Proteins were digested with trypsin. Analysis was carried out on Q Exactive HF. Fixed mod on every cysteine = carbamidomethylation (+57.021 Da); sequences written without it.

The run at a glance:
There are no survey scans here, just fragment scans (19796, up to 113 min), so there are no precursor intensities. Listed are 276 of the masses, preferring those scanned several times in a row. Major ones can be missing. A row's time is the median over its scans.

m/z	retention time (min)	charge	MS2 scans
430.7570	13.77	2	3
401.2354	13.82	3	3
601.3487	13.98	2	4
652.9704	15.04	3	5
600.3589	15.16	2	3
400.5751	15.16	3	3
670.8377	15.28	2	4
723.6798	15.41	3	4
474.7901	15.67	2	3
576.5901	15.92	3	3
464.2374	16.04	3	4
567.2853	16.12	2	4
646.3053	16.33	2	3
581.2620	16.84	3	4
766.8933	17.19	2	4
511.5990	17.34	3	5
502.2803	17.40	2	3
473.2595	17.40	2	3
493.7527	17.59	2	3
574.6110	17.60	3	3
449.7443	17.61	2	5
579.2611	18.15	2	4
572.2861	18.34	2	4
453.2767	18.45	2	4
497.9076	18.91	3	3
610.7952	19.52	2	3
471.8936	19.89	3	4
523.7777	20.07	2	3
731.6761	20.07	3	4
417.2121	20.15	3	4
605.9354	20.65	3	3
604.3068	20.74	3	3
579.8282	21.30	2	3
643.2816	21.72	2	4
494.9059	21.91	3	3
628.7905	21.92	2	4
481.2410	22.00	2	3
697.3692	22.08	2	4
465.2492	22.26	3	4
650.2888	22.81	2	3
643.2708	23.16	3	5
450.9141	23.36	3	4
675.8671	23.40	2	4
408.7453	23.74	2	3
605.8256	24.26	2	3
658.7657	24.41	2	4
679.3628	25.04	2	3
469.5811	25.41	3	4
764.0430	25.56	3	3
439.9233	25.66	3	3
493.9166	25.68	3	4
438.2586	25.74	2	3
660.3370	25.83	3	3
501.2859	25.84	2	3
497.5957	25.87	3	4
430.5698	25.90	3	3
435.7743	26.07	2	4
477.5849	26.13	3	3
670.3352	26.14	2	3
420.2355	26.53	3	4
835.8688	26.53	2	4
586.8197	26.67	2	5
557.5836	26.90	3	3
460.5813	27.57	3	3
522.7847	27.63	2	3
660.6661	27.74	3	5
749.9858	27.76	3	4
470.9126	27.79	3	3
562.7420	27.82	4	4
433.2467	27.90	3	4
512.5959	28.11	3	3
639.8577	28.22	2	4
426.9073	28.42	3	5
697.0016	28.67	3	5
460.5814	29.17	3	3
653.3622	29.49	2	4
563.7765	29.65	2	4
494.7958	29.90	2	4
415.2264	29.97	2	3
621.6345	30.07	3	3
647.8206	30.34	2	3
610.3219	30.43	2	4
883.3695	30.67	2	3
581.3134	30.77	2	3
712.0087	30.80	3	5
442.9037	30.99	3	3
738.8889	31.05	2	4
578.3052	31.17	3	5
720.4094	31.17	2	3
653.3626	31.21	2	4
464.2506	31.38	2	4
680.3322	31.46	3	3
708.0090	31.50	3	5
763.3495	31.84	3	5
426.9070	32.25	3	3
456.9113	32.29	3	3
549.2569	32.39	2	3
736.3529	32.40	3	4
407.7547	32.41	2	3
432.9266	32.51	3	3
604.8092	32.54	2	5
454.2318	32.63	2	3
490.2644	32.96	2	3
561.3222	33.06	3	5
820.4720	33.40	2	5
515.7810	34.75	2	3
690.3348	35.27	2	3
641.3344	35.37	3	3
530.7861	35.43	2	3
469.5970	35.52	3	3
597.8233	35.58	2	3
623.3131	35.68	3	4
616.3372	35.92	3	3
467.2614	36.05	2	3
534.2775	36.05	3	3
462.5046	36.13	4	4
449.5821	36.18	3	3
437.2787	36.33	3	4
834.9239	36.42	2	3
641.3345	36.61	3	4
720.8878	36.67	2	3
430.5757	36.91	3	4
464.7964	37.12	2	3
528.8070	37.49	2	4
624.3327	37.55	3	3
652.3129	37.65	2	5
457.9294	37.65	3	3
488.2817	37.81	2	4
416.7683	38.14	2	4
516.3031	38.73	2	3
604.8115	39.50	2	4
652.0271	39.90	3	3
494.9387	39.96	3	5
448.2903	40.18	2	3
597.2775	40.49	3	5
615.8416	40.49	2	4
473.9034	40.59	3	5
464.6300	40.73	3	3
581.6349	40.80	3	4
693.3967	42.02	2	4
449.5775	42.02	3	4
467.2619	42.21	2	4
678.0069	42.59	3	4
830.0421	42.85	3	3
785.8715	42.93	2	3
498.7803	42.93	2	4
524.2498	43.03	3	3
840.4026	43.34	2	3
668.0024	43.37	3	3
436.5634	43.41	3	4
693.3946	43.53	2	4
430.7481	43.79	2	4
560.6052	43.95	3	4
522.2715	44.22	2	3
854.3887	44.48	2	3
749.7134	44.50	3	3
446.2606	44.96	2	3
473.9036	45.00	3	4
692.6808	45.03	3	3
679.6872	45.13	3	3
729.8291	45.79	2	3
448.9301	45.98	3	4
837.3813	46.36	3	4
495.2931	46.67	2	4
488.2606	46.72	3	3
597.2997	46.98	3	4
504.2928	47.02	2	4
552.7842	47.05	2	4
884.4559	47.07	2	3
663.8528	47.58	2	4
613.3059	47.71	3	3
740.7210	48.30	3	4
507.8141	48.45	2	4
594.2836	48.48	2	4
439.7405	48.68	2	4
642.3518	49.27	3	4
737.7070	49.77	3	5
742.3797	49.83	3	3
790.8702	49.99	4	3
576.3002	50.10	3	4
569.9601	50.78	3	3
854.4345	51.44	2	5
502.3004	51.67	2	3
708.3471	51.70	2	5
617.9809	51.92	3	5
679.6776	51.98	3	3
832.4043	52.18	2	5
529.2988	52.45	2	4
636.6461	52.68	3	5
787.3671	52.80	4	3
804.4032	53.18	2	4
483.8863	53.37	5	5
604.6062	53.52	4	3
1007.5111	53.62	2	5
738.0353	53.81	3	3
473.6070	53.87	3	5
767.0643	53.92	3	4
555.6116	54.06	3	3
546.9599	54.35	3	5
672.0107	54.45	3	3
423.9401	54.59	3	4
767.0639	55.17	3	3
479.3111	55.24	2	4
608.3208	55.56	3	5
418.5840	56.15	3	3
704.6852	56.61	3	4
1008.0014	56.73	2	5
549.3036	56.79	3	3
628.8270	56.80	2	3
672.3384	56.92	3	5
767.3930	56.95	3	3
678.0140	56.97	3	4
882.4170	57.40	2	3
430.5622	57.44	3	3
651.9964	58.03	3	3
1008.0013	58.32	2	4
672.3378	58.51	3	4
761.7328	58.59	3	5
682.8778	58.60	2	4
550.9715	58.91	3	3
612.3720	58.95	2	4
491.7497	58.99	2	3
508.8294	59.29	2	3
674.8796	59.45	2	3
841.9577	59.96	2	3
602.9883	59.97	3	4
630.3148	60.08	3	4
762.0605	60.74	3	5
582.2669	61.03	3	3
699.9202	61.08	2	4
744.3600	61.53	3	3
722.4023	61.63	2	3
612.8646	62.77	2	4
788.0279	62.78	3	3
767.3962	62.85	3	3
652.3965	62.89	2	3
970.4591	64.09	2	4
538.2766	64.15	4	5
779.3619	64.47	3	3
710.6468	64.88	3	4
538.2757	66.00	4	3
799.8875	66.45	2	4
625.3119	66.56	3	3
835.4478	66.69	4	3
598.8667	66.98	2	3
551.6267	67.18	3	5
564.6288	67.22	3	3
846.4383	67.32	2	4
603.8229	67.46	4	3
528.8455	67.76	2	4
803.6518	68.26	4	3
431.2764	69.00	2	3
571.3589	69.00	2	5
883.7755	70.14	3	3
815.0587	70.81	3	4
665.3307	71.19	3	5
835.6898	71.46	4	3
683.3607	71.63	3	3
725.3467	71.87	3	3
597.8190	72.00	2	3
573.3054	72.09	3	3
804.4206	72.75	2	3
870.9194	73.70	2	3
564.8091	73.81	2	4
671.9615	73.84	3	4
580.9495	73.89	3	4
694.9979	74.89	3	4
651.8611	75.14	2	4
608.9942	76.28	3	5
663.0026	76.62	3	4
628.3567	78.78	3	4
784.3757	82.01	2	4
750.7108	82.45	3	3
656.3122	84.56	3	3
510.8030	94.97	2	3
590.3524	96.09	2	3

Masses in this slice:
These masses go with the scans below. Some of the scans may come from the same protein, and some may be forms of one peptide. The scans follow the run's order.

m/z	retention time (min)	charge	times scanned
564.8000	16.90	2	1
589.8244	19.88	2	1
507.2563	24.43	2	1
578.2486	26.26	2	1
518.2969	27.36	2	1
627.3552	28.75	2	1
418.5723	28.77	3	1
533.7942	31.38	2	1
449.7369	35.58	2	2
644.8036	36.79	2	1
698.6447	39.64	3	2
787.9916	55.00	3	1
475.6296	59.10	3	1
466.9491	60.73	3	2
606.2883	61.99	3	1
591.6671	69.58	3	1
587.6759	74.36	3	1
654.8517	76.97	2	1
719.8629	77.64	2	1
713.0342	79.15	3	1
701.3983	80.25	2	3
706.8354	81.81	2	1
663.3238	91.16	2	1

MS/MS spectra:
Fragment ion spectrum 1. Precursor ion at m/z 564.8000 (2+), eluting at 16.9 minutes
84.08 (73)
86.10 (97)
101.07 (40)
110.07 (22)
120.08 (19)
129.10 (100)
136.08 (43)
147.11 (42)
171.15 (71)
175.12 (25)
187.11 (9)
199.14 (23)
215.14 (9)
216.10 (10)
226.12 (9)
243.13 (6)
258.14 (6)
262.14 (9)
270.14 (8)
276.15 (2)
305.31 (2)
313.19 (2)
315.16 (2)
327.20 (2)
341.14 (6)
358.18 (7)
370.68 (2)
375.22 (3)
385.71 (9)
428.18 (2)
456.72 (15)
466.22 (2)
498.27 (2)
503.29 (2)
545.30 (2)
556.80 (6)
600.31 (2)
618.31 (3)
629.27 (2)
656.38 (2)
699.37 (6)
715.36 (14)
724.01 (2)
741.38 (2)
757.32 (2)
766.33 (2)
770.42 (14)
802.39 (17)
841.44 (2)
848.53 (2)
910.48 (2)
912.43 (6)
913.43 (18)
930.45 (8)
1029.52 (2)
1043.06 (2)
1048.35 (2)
Candidates:
1. VVQSPNELDK (0.99)
Peak identities:
| m/z | ion |
|---|---|
| 84.08 | imm. K-NH3 |
| 86.10 | imm. L/I |
| 101.07 | imm. Q |
| 129.10 | y1-H2O |
| 147.11 | y1 |
| 171.15 | a2 |
| 199.14 | b2 |
| 215.14 | internal EL-CO |
| 216.10 | internal QS |
| 243.13 | internal EL |
| 262.14 | y2 |
| 315.16 | internal VQS |
| 327.20 | b3 |
| 341.14 | internal PNE |
| 358.18 | y6 2+ |
| 375.22 | y3 |
| 428.18 | internal SPNE |
| 456.72 | y8-H2O 2+ |
| 618.31 | y5 |
| 715.36 | y6 |
| 802.39 | y7 |
| 912.43 | y8-H2O |
| 913.43 | y8-NH3 |
| 930.45 | y8 |
| 1029.52 | y9 |

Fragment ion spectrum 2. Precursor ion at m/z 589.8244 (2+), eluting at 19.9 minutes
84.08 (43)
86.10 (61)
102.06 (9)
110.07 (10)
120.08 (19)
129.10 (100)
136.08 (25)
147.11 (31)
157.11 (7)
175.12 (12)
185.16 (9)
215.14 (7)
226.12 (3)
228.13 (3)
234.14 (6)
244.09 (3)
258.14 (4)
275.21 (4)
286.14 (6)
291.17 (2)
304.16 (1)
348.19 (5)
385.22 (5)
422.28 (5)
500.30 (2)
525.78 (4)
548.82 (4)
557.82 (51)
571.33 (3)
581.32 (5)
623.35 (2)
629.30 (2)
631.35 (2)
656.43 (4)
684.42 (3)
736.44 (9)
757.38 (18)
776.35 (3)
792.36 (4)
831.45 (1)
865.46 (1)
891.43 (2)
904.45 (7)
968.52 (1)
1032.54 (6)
Candidates:
1. RPFVAIM[Oxidation]GGSK (0.99)
Peak identities:
| m/z | ion |
|---|---|
| 84.08 | imm. K-NH3 |
| 86.10 | imm. L/I |
| 120.08 | imm. F |
| 129.10 | y1-H2O |
| 147.11 | y1 |
| 234.14 | y2 |
| 291.17 | y3 |
| 348.19 | y4 |
| 500.30 | b4 |
| 557.82 | p-CH4SO 2+ |
| 571.33 | b5 |
| 656.43 | a6 |
| 684.42 | b6 |
| 831.45 | b7 |
| 968.52 | b10-CH4SO |

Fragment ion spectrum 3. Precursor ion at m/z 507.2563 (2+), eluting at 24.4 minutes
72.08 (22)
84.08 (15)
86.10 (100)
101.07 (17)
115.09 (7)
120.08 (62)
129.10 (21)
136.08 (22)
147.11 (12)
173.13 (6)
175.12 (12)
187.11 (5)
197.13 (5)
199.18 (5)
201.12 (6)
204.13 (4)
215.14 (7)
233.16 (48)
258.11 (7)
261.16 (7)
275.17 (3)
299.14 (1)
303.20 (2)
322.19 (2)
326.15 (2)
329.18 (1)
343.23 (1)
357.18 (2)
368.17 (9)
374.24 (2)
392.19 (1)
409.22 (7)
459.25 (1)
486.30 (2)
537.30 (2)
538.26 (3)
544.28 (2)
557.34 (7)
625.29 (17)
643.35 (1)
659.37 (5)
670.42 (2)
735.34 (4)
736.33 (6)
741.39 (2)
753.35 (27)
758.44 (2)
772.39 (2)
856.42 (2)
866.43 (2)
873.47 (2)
Candidates:
1. FIQSESFR (0.99)
Peak identities:
| m/z | ion |
|---|---|
| 86.10 | imm. L/I |
| 101.07 | imm. Q |
| 120.08 | imm. F |
| 175.12 | y1 |
| 233.16 | a2 |
| 261.16 | b2 |
| 322.19 | y2 |
| 329.18 | internal IQS |
| 368.17 | y6-H2O 2+ |
| 392.19 | y3-NH3 |
| 409.22 | y3 |
| 538.26 | y4 |
| 625.29 | y5 |
| 735.34 | y6-H2O |
| 736.33 | y6-NH3 |
| 753.35 | y6 |
| 866.43 | y7 |

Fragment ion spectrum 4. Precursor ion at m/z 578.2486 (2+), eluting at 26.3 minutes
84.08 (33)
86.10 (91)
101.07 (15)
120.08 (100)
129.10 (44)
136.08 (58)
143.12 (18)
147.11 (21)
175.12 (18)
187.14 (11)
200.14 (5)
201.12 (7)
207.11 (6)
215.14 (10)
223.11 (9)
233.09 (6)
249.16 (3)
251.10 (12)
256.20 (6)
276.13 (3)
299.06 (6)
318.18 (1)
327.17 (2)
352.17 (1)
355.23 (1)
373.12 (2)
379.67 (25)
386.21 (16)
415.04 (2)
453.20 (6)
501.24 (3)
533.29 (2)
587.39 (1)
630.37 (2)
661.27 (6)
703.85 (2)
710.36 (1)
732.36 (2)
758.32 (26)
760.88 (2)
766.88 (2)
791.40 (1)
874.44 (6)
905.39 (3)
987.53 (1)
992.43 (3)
Candidates:
1. YSFPCDGPGR (0.99)
Peak identities:
| m/z | ion |
|---|---|
| 120.08 | imm. F |
| 136.08 | imm. Y |
| 175.12 | y1 |
| 223.11 | a2 |
| 233.09 | b2-H2O |
| 251.10 | b2 |
| 373.12 | internal PCD |
| 379.67 | y7 2+ |
| 386.21 | y4 |
| 453.20 | y8 2+ |
| 501.24 | y5 |
| 661.27 | y6 |
| 758.32 | y7 |
| 905.39 | y8 |
| 992.43 | y9 |

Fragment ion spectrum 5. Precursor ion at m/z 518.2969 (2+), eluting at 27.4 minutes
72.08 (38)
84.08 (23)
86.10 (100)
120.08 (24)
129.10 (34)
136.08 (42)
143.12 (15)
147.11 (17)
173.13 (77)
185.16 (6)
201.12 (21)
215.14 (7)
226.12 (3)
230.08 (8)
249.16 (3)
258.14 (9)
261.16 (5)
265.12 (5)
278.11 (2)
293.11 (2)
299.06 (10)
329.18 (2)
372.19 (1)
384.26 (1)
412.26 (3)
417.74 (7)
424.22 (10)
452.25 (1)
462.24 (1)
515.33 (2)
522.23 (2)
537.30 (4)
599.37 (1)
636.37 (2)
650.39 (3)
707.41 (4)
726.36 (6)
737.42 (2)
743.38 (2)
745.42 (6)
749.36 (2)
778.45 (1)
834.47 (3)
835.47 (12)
Candidates:
1. SLGAAVIYNK (0.70)
2. SLGAALVYNK (0.30)
More than one sequence is compatible with the scan.
Peak identities, taking the likeliest candidate:
| m/z | ion |
|---|---|
| 72.08 | imm. V |
| 84.08 | imm. K-NH3 |
| 86.10 | imm. L/I |
| 129.10 | y1-H2O |
| 136.08 | imm. Y |
| 147.11 | y1 |
| 173.13 | a2 |
| 201.12 | b2 |
| 258.14 | b3 |
| 261.16 | y2 |
| 278.11 | internal YN |
| 329.18 | b4 |
| 424.22 | y3 |
| 537.30 | y4 |
| 636.37 | y5 |
| 707.41 | y6 |
| 778.45 | y7 |
| 835.47 | y8 |

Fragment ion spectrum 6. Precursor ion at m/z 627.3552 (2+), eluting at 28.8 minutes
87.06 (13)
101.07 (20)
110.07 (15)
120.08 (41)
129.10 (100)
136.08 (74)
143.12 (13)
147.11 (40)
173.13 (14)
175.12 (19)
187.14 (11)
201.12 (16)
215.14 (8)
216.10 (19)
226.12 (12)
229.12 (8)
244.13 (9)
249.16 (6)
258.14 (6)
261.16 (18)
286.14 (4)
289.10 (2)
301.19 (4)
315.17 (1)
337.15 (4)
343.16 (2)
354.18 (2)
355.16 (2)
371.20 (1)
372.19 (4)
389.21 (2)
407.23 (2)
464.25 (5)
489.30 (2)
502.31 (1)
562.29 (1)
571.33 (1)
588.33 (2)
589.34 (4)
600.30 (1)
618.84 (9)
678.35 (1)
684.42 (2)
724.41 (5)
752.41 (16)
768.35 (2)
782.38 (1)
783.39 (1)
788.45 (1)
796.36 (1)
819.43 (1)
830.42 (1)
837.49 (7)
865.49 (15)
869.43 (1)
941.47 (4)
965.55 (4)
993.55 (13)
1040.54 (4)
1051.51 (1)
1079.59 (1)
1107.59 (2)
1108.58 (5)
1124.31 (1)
Candidates:
1. RVVFSYLQNK (0.99)
Peak identities:
| m/z | ion |
|---|---|
| 87.06 | imm. N |
| 101.07 | imm. Q |
| 120.08 | imm. F |
| 129.10 | y1-H2O |
| 136.08 | imm. Y |
| 147.11 | y1 |
| 244.13 | y2-NH3 |
| 261.16 | y2 |
| 371.20 | y3-H2O |
| 372.19 | y3-NH3 |
| 389.21 | y3 |
| 502.31 | b4 |
| 571.33 | b5-H2O |
| 589.34 | b5 |
| 618.84 | p-NH3 2+ |
| 724.41 | a6 |
| 752.41 | b6 |
| 837.49 | a7 |
| 865.49 | b7 |
| 965.55 | a8 |
| 993.55 | b8 |
| 1079.59 | y9-H2O |
| 1107.59 | b9 |

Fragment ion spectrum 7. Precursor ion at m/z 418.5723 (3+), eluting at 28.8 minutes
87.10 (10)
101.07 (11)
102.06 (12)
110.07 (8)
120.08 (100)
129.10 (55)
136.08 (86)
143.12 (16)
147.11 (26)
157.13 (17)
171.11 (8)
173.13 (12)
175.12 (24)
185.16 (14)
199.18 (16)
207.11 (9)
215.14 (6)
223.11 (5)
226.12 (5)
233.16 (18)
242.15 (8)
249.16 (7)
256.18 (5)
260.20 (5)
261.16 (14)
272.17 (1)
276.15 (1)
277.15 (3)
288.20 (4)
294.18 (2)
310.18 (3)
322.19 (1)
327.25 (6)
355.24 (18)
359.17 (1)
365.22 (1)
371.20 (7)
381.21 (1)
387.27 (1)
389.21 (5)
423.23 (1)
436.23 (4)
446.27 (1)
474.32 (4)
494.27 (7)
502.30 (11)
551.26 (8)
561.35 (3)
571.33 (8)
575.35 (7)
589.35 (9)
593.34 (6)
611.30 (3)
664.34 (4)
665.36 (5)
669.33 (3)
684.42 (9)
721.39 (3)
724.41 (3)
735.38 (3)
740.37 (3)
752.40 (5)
Same neutral mass as scan 6, in a different charge state and at about the same time. The peaks in common include scan 6's b5, y1, y2 and y3.
Candidates:
1. RVVFSYLQNK (0.99)
Peak identities:
| m/z | ion |
|---|---|
| 101.07 | imm. Q |
| 120.08 | b2-NH3 2+ |
| 129.10 | y1-H2O |
| 136.08 | imm. Y |
| 147.11 | y1 |
| 242.15 | internal LQ |
| 249.16 | internal YL-CO |
| 256.18 | b2 |
| 261.16 | y2 |
| 277.15 | internal YL |
| 327.25 | a3 |
| 355.24 | b3 |
| 371.20 | y3-H2O |
| 389.21 | y3 |
| 502.30 | y4 |
| 561.35 | a5 |
| 571.33 | b5-H2O |
| 589.35 | b5 |
| 665.36 | y5 |
| 735.38 | b6-NH3 |

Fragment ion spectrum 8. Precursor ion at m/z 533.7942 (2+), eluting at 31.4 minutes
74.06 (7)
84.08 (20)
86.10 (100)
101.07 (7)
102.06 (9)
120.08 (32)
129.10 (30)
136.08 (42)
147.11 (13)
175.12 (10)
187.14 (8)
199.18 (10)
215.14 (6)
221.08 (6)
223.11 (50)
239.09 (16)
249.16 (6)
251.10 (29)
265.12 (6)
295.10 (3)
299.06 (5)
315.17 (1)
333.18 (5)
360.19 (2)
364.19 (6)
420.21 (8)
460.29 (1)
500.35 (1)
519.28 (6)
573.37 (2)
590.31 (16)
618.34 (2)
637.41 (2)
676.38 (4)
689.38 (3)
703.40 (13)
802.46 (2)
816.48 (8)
Candidates:
1. SYLIAVSGEK (0.99)
Peak identities:
| m/z | ion |
|---|---|
| 84.08 | imm. K-NH3 |
| 86.10 | imm. L/I |
| 102.06 | imm. E |
| 129.10 | y1-H2O |
| 136.08 | imm. Y |
| 147.11 | y1 |
| 223.11 | a2 |
| 251.10 | b2 |
| 315.17 | y3-H2O |
| 333.18 | y3 |
| 364.19 | b3 |
| 420.21 | y4 |
| 519.28 | y5 |
| 590.31 | y6 |
| 703.40 | y7 |
| 816.48 | y8 |

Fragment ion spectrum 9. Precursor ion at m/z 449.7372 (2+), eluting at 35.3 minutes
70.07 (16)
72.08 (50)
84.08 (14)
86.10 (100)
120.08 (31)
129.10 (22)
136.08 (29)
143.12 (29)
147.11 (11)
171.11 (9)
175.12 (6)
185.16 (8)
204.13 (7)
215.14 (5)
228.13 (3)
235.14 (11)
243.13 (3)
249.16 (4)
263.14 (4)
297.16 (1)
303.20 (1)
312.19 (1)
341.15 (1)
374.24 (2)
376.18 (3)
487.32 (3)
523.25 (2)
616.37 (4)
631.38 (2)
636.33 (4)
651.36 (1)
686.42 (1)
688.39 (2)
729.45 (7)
Candidates:
1. VYLFGN[Deamidated]GK (0.80)
Peak identities:
| m/z | ion |
|---|---|
| 72.08 | imm. V |
| 84.08 | imm. K-NH3 |
| 86.10 | imm. L/I |
| 120.08 | imm. F |
| 129.10 | y1-H2O |
| 136.08 | imm. Y |
| 147.11 | y1 |
| 204.13 | y2 |
| 235.14 | a2 |
| 263.14 | b2 |
| 376.18 | y4 |
| 523.25 | y5 |
| 636.33 | y6 |

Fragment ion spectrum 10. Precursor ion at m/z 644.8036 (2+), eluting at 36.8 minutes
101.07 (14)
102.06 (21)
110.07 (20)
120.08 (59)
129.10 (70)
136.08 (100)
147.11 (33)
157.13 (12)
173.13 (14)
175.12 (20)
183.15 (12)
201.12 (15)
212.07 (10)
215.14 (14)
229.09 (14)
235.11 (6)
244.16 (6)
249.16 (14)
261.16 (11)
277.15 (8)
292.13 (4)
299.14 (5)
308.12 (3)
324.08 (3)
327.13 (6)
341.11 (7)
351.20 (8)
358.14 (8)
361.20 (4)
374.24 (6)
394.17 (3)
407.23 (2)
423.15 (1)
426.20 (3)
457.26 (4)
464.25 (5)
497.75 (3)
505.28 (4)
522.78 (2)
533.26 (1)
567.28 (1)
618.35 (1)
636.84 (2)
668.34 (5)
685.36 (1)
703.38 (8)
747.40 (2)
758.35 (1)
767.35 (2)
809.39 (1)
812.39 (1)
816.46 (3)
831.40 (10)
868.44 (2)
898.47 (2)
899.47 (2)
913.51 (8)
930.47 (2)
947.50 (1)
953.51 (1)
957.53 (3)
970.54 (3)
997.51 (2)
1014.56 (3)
Candidates:
1. NNEVYYMLNK isolated at M+1 (0.75)
2. NNEVYFM[Oxidation]LNK isolated at M+1 (0.15)
More than one sequence is compatible with the scan.
Peak identities, taking the likeliest candidate:
| m/z | ion |
|---|---|
| 102.06 | imm. E |
| 129.10 | y1-H2O |
| 136.08 | imm. Y |
| 147.11 | y1 |
| 212.07 | b2-NH3 |
| 229.09 | b2 |
| 261.16 | y2 |
| 341.11 | b3-NH3 |
| 358.14 | b3 |
| 374.24 | y3 |
| 426.20 | internal VYY |
| 505.28 | y4 |
| 668.34 | y5 |
| 831.40 | y6 |
| 930.47 | y7 |

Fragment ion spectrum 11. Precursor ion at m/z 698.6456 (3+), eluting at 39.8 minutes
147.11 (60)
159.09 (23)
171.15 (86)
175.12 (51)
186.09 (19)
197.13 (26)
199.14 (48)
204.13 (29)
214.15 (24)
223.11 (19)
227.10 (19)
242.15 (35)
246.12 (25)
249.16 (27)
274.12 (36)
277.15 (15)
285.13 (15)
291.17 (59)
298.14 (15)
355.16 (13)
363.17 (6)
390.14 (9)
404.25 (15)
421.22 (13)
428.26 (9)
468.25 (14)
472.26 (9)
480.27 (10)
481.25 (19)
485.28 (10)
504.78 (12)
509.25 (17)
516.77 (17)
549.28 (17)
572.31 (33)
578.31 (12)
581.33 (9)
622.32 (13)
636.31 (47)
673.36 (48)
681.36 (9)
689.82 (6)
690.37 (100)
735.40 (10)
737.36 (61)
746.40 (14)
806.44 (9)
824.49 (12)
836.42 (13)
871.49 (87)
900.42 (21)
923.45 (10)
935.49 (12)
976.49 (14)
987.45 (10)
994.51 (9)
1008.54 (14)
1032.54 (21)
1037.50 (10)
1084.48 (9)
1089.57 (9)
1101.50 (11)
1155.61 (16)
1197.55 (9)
Candidates:
1. VVSWYDNENSYTSQM[Oxidation]VR (0.99)
Peak identities:
| m/z | ion |
|---|---|
| 159.09 | imm. W |
| 171.15 | a2 |
| 175.12 | y1 |
| 199.14 | b2 |
| 421.22 | y3 |
| 472.26 | b4 |
| 485.28 | y4-CH4SO |
| 549.28 | y4 |
| 572.31 | y5-CH4SO |
| 636.31 | y5 |
| 673.36 | y6-CH4SO |
| 737.36 | y6 |
| 836.42 | y7-CH4SO |
| 900.42 | y7 |
| 923.45 | y8-CH4SO |
| 987.45 | y8 |
| 1037.50 | y9-CH4SO |
| 1084.48 | y9-NH3 |
| 1101.50 | y9 |

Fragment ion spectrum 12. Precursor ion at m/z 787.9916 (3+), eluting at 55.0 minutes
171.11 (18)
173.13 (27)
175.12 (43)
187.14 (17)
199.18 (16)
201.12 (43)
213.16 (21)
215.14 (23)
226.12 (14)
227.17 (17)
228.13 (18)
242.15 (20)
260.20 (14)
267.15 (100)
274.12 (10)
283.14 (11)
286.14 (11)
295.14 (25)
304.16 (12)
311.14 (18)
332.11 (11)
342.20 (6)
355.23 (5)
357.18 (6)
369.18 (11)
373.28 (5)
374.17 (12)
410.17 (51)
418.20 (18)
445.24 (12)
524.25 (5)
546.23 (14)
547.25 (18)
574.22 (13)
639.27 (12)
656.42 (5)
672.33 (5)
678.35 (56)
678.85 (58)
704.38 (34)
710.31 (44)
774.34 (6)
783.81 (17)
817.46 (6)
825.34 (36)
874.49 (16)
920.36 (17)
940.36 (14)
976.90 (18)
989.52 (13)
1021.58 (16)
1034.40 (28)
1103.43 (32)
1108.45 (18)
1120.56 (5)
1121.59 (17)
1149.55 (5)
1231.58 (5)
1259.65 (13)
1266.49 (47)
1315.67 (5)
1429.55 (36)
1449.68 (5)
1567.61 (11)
Candidates:
1. FFDIGTDHYYYDDYENER (0.99)
Peak identities:
| m/z | ion |
|---|---|
| 171.11 | internal IG |
| 175.12 | y1 |
| 267.15 | a2 |
| 286.14 | internal DIG |
| 295.14 | b2 |
| 304.16 | y2 |
| 410.17 | b3 |
| 418.20 | y3 |
| 547.25 | y4 |
| 710.31 | y5 |
| 783.81 | y11 2+ |
| 825.34 | y6 |
| 920.36 | y14 2+ |
| 940.36 | y7 |
| 976.90 | y15 2+ |
| 1034.40 | y16 2+ |
| 1103.43 | y8 |
| 1266.49 | y9 |
| 1429.55 | y10 |

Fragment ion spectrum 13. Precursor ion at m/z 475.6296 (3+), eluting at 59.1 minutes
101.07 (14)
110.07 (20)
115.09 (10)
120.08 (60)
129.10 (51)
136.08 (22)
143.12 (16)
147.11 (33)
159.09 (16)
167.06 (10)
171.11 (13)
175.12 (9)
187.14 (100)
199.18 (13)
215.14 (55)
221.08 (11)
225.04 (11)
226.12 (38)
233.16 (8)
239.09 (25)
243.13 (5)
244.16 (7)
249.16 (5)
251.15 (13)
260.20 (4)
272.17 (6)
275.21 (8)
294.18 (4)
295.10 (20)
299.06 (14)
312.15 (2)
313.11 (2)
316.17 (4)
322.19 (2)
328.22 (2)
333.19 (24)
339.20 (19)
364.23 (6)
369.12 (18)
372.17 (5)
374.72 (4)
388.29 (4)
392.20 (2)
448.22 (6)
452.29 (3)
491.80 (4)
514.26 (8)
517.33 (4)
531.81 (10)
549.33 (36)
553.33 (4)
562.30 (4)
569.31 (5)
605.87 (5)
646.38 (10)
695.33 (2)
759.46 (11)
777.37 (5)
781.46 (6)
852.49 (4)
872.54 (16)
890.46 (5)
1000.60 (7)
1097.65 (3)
Candidates:
1. TLIPQLIEELKK (0.99)
Peak identities:
| m/z | ion |
|---|---|
| 101.07 | imm. Q |
| 129.10 | y1-H2O |
| 147.11 | y1 |
| 187.14 | a2 |
| 215.14 | b2 |
| 275.21 | y2 |
| 328.22 | b3 |
| 339.20 | internal IPQ |
| 372.17 | internal IEE |
| 388.29 | y3 |
| 452.29 | internal LIPQ |
| 491.80 | y8-H2O 2+ |
| 517.33 | y4 |
| 549.33 | y9 2+ |
| 553.33 | b5 |
| 605.87 | y10 2+ |
| 646.38 | y5 |
| 759.46 | y6 |
| 872.54 | y7 |
| 1000.60 | y8 |
| 1097.65 | y9 |

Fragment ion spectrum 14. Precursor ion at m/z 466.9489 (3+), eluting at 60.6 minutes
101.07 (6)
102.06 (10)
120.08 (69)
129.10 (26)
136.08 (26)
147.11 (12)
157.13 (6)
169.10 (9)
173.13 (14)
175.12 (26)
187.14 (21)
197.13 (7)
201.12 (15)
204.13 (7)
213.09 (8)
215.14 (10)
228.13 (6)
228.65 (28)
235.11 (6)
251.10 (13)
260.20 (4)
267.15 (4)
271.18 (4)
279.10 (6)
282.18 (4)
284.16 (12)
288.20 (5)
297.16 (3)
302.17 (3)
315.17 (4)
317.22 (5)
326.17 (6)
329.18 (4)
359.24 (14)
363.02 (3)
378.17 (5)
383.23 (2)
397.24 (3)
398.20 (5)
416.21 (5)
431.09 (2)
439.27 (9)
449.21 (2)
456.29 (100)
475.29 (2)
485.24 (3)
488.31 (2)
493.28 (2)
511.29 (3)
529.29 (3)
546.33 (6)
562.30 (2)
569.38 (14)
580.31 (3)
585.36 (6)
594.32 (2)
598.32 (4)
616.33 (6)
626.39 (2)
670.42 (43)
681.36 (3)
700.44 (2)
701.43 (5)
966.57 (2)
Candidates:
1. ISTLNSLTLPALR (0.99)
Peak identities:
| m/z | ion |
|---|---|
| 169.10 | internal PA |
| 173.13 | a2 |
| 175.12 | y1 |
| 187.14 | internal TL-CO |
| 197.13 | internal TL-H2O |
| 201.12 | b2 |
| 215.14 | internal TL |
| 228.13 | internal LN |
| 228.65 | y4 2+ |
| 271.18 | y2-NH3 |
| 282.18 | internal LPA |
| 284.16 | b3-H2O |
| 288.20 | y2 |
| 297.16 | internal LNS-H2O |
| 302.17 | b3 |
| 315.17 | internal LNS |
| 329.18 | internal TLN |
| 359.24 | y3 |
| 383.23 | internal TLPA |
| 397.24 | b4-H2O |
| 416.21 | internal STLN |
| 439.27 | y4-NH3 |
| 456.29 | y4 |
| 511.29 | b5-H2O |
| 529.29 | b5 |
| 569.38 | y5 |
| 598.32 | b6-H2O |
| 616.33 | b6 |
| 670.42 | y6 |
| 966.57 | y9-H2O |
Likely co-fragmented peptide: DYVAQFEASALGK (3+, m/z 466.90): y1 147.11, y2 204.13, b2 279.10, y3 317.22, b3 378.17, y5 475.29, y6 546.33

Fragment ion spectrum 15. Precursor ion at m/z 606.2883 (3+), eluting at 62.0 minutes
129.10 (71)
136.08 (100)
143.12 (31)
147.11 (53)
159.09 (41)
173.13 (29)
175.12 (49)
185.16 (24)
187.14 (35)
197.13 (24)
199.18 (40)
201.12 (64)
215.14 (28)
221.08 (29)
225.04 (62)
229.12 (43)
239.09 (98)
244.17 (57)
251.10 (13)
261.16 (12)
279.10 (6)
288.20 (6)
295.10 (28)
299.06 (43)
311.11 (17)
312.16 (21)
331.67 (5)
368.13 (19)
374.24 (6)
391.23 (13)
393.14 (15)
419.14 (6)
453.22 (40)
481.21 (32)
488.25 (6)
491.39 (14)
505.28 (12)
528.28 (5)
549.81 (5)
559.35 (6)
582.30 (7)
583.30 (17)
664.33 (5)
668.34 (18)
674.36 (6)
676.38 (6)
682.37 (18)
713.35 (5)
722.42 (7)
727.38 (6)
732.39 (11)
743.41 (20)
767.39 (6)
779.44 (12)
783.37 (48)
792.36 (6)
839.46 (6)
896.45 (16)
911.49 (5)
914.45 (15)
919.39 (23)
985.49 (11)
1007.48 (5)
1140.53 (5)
Candidates:
1. YM[Oxidation]GIPVDEIDYNFPK (0.99)
Peak identities:
| m/z | ion |
|---|---|
| 129.10 | y1-H2O |
| 136.08 | imm. Y |
| 147.11 | y1 |
| 244.17 | y2 |
| 311.11 | b2 |
| 312.16 | internal PVD |
| 368.13 | b3 |
| 391.23 | y3 |
| 393.14 | internal DYN |
| 453.22 | a4 |
| 481.21 | b4 |
| 488.25 | y4-NH3 |
| 505.28 | y4 |
| 668.34 | y5 |
| 783.37 | y6 |
| 792.36 | b7 |
| 896.45 | y7 |
| 1007.48 | y8-H2O |
| 1140.53 | y9 |

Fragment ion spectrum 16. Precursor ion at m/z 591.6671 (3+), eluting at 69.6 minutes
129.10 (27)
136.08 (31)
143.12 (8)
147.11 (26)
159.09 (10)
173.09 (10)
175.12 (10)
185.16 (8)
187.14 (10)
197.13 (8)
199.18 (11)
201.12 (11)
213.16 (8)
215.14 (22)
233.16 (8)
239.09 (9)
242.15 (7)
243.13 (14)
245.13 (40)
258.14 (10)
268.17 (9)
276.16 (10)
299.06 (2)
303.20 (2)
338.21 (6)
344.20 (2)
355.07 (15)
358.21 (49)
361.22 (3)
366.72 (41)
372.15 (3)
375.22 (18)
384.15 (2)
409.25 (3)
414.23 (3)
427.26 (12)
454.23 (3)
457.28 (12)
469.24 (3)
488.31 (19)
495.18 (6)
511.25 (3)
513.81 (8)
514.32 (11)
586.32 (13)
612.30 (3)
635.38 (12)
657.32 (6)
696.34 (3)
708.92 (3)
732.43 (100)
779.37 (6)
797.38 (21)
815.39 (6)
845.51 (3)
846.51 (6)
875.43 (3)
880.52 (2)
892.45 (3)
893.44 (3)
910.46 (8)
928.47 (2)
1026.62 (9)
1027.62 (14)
Candidates:
1. ATIQNEGTLIPFLVEK (0.99)
Peak identities:
| m/z | ion |
|---|---|
| 129.10 | y1-H2O |
| 147.11 | y1 |
| 173.09 | b2 |
| 185.16 | internal LV-CO |
| 187.14 | internal TI-CO |
| 197.13 | internal TI-H2O |
| 213.16 | internal LV |
| 215.14 | internal TI |
| 242.15 | internal IQ |
| 245.13 | internal PF |
| 258.14 | y2-H2O |
| 268.17 | b3-H2O |
| 276.16 | y2 |
| 358.21 | internal IPF |
| 366.72 | y6 2+ |
| 372.15 | internal QNE |
| 375.22 | y3 |
| 414.23 | b4 |
| 457.28 | internal PFLV |
| 488.31 | y4 |
| 511.25 | b5-NH3 |
| 586.32 | internal PFLVE |
| 635.38 | y5 |
| 657.32 | b6 |
| 696.34 | b7-H2O |
| 732.43 | y6 |
| 797.38 | b8-H2O |
| 815.39 | b8 |
| 845.51 | y7 |
| 910.46 | b9-H2O |
| 928.47 | b9 |

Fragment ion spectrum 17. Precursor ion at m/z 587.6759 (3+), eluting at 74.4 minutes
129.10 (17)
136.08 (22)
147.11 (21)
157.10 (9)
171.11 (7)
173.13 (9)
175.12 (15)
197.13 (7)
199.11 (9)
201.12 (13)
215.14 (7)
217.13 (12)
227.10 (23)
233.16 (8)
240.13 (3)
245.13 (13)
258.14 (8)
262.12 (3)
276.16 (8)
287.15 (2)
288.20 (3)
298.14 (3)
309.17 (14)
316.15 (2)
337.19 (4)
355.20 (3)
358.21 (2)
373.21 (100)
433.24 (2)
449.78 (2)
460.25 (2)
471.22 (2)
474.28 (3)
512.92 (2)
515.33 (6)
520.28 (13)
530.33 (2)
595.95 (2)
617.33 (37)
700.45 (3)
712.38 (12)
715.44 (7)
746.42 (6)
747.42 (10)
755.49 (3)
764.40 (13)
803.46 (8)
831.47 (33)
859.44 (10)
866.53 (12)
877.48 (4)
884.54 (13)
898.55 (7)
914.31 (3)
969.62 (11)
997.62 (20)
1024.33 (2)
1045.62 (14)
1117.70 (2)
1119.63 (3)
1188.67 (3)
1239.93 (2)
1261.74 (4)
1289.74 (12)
Candidates:
1. VGLFRPITLFPFPEK (0.99)
Peak identities:
| m/z | ion |
|---|---|
| 129.10 | a2 |
| 147.11 | y1 |
| 157.10 | b2 |
| 171.11 | internal GL |
| 197.13 | internal IT-H2O |
| 199.11 | internal PE-CO |
| 215.14 | internal IT |
| 217.13 | internal FP-CO |
| 227.10 | internal PE |
| 245.13 | internal FP |
| 258.14 | y2-H2O |
| 276.16 | y2 |
| 309.17 | y5 2+ |
| 355.20 | y3-H2O |
| 358.21 | internal LFP |
| 373.21 | y3 |
| 471.22 | internal PFPE |
| 474.28 | internal GLFR |
| 520.28 | y4 |
| 617.33 | y5 |
| 746.42 | y12 2+ |
| 764.40 | y6 |
| 831.47 | y14 2+ |
| 866.53 | b8-H2O |
| 877.48 | y7 |
| 884.54 | b8 |
| 969.62 | a9 |
| 997.62 | b9 |
| 1188.67 | y10 |

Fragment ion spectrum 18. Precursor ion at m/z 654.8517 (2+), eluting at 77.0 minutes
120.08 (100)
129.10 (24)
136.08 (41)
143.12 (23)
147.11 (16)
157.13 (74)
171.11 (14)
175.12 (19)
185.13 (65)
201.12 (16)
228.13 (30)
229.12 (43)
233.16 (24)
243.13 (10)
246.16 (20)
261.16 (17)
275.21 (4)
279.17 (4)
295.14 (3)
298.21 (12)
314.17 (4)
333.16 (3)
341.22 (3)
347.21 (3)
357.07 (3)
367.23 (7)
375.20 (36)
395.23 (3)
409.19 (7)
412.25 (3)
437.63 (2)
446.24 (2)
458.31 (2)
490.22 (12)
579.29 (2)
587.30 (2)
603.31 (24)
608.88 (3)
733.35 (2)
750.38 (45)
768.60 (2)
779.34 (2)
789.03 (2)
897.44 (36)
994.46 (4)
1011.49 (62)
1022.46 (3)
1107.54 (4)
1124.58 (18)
Candidates:
1. ALINFFLDEAR (0.99)
Peak identities:
| m/z | ion |
|---|---|
| 120.08 | imm. F |
| 157.13 | a2 |
| 175.12 | y1 |
| 185.13 | b2 |
| 201.12 | internal LD-CO |
| 228.13 | internal IN |
| 229.12 | internal LD |
| 233.16 | internal FL-CO |
| 246.16 | y2 |
| 261.16 | internal FL |
| 295.14 | internal FF |
| 298.21 | b3 |
| 341.22 | internal LIN |
| 375.20 | y3 |
| 395.23 | b4-NH3 |
| 409.19 | internal NFF |
| 412.25 | b4 |
| 490.22 | y4 |
| 603.31 | y5 |
| 733.35 | y6-NH3 |
| 750.38 | y6 |
| 897.44 | y7 |
| 994.46 | y8-NH3 |
| 1011.49 | y8 |
| 1107.54 | y9-NH3 |
| 1124.58 | y9 |

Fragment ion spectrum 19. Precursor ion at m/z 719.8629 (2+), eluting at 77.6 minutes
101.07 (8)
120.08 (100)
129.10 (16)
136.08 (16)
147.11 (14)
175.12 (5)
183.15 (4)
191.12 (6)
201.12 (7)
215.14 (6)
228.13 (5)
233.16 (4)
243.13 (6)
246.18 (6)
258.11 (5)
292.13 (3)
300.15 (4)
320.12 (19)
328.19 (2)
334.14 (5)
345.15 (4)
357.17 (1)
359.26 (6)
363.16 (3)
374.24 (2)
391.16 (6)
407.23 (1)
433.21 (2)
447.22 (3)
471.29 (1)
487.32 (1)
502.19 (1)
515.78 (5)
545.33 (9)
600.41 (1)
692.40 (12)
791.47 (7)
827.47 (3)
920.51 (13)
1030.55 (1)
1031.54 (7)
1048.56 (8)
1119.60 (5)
Candidates:
1. GDFAQEVFGELVK (0.99)
Peak identities:
| m/z | ion |
|---|---|
| 101.07 | imm. Q |
| 120.08 | imm. F |
| 129.10 | y1-H2O |
| 147.11 | y1 |
| 215.14 | internal EL-CO |
| 243.13 | internal EL |
| 246.18 | y2 |
| 258.11 | internal QE |
| 292.13 | a3 |
| 300.15 | internal GEL |
| 320.12 | b3 |
| 334.14 | internal DFA |
| 357.17 | internal QEV |
| 359.26 | y3 |
| 363.16 | a4 |
| 391.16 | b4 |
| 433.21 | internal EVFG |
| 447.22 | internal FGEL |
| 502.19 | b5-NH3 |
| 515.78 | y9-H2O 2+ |
| 545.33 | y5 |
| 692.40 | y6 |
| 791.47 | y7 |
| 920.51 | y8 |
| 1030.55 | y9-H2O |
| 1031.54 | y9-NH3 |
| 1048.56 | y9 |
| 1119.60 | y10 |

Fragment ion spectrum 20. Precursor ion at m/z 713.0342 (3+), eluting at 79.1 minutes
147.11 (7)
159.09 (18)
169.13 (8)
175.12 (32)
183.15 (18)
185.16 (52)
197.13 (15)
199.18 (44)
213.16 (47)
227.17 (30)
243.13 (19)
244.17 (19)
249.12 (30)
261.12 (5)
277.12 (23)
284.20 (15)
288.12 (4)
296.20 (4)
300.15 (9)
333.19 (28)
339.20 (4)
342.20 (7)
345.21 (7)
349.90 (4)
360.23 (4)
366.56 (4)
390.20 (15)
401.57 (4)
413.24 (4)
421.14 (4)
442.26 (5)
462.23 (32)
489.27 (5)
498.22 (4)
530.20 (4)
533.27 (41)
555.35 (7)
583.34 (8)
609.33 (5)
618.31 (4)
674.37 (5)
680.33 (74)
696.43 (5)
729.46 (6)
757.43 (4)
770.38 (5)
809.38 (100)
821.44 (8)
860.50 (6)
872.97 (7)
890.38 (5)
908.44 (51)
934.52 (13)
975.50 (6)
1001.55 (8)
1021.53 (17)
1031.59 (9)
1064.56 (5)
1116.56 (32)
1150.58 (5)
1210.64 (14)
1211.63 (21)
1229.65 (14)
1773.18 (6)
Candidates:
1. IIGLGEIM[Oxidation]SGELVQ[Deamidated]FAEGTR (0.99)
Peak identities:
| m/z | ion |
|---|---|
| 175.12 | y1 |
| 185.16 | internal LV-CO |
| 199.18 | a2 |
| 213.16 | internal LV |
| 227.17 | b2 |
| 243.13 | internal EI |
| 249.12 | internal Q[Deamidated]F-CO |
| 277.12 | internal Q[Deamidated]F |
| 284.20 | b3 |
| 288.12 | internal EGT |
| 300.15 | internal LGE |
| 333.19 | y3 |
| 342.20 | internal ELV |
| 413.24 | internal LGEI |
| 421.14 | internal M[Oxidation]SGE |
| 462.23 | y4 |
| 489.27 | internal LVQ[Deamidated]F |
| 533.27 | y5 |
| 555.35 | a6 |
| 583.34 | b6 |
| 680.33 | y6 |
| 696.43 | b7 |
| 809.38 | y7 |
| 908.44 | y8 |
| 1021.53 | y9 |
| 1116.56 | b11 |
| 1150.58 | y10 |
| 1211.63 | b12-H2O |
| 1229.65 | b12 |

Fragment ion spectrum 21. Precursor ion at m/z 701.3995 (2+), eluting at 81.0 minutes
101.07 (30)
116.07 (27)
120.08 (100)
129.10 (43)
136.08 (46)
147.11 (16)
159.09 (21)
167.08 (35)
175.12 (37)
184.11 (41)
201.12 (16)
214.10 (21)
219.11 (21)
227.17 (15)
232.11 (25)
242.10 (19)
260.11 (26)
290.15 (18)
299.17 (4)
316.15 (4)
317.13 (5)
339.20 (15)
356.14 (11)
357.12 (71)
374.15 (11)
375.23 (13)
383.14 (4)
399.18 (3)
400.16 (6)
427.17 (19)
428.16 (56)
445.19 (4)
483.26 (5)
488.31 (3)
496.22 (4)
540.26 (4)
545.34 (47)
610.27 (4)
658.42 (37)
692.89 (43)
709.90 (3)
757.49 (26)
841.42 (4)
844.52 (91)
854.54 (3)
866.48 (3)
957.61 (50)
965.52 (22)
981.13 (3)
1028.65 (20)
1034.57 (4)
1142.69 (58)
Candidates:
1. QMNALSVLGLLSR (0.99)
Peak identities:
| m/z | ion |
|---|---|
| 101.07 | a1 |
| 175.12 | y1 |
| 201.12 | internal LS |
| 227.17 | internal LL |
| 232.11 | a2 |
| 242.10 | b2-H2O |
| 260.11 | b2 |
| 299.17 | internal NAL |
| 317.13 | internal MNA |
| 356.14 | b3-H2O |
| 357.12 | b3-NH3 |
| 374.15 | b3 |
| 375.23 | y3 |
| 427.17 | b4-H2O |
| 428.16 | b4-NH3 |
| 445.19 | b4 |
| 488.31 | y4 |
| 540.26 | b5-H2O |
| 545.34 | y5 |
| 658.42 | y6 |
| 757.49 | y7 |
| 844.52 | y8 |
| 957.61 | y9 |
| 1028.65 | y10 |
| 1142.69 | y11 |

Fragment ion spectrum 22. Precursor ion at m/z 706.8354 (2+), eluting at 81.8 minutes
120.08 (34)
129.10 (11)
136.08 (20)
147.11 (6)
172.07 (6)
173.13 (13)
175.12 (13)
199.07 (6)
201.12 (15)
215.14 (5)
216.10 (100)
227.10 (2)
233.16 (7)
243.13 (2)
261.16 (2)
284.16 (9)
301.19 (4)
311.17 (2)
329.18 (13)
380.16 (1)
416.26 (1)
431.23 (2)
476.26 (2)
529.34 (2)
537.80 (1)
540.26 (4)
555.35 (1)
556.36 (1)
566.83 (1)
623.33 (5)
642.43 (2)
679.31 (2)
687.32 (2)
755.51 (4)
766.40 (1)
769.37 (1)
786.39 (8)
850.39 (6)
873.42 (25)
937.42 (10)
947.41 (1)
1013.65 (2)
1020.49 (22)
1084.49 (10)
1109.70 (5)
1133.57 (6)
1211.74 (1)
Candidates:
1. TNIFSYFFM[Oxidation]AR (0.99)
Peak identities:
| m/z | ion |
|---|---|
| 120.08 | imm. F |
| 136.08 | imm. Y |
| 175.12 | y1 |
| 199.07 | b2-NH3 |
| 216.10 | b2 |
| 233.16 | internal IF-CO |
| 261.16 | internal IF |
| 301.19 | a3 |
| 311.17 | b3-H2O |
| 329.18 | b3 |
| 476.26 | y4-CH4SO |
| 540.26 | y4 |
| 623.33 | y5-CH4SO |
| 687.32 | y5 |
| 786.39 | y6-CH4SO |
| 850.39 | y6 |
| 873.42 | y7-CH4SO |
| 937.42 | y7 |
| 1020.49 | y8-CH4SO |
| 1084.49 | y8 |
| 1133.57 | y9-CH4SO |

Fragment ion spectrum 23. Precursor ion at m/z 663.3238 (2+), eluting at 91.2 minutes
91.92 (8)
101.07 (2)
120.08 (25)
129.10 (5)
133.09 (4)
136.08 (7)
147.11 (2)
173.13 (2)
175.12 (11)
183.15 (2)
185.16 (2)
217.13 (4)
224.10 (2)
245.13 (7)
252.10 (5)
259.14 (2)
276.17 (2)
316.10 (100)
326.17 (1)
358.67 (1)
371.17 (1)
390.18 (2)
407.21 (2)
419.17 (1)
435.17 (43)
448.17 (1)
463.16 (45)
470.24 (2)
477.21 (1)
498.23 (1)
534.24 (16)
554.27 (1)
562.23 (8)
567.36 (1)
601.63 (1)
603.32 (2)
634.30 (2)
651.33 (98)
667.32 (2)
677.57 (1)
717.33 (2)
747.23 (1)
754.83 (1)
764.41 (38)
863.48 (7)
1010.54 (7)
Candidates:
1. [Gln->pyro-Glu]-QGM[Oxidation]FVIPFMTR (0.99)
Peak identities:
| m/z | ion |
|---|---|
| 101.07 | imm. Q |
| 120.08 | imm. F |
| 175.12 | y1 |
| 217.13 | internal PF-CO |
| 245.13 | internal PF |
| 252.10 | b3-CH4SO |
| 259.14 | y2-NH3 |
| 276.17 | y2 |
| 316.10 | b3 |
| 326.17 | y5 2+ |
| 390.18 | y3-NH3 |
| 407.21 | y3 |
| 435.17 | a4 |
| 463.16 | b4 |
| 498.23 | b5-CH4SO |
| 534.24 | a5 |
| 554.27 | y4 |
| 562.23 | b5 |
| 634.30 | y5-NH3 |
| 651.33 | y5 |
| 764.41 | y6 |
| 863.48 | y7 |
| 1010.54 | y8 |

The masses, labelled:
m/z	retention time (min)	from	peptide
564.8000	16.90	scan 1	VVQSPNELDK
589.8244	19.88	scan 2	RPFVAIM[Oxidation]GGSK
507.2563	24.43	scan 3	FIQSESFR
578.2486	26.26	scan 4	YSFPCDGPGR
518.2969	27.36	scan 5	SLGAAVIYNK (uncertain)
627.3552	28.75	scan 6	RVVFSYLQNK
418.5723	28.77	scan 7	RVVFSYLQNK
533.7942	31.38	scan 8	SYLIAVSGEK
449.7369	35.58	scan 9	VYLFGN[Deamidated]GK (uncertain)
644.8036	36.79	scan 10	NNEVYYMLNK isolated at M+1 (uncertain)
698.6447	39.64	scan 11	VVSWYDNENSYTSQM[Oxidation]VR
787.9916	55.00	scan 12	FFDIGTDHYYYDDYENER
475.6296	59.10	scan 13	TLIPQLIEELKK
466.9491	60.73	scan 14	ISTLNSLTLPALR
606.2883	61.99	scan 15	YM[Oxidation]GIPVDEIDYNFPK
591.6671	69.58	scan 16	ATIQNEGTLIPFLVEK
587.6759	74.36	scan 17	VGLFRPITLFPFPEK
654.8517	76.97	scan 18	ALINFFLDEAR
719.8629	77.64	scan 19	GDFAQEVFGELVK
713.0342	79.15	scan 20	IIGLGEIM[Oxidation]SGELVQ[Deamidated]FAEGTR
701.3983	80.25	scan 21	QMNALSVLGLLSR
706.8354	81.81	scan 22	TNIFSYFFM[Oxidation]AR
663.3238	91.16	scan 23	[Gln->pyro-Glu]-QGM[Oxidation]FVIPFMTR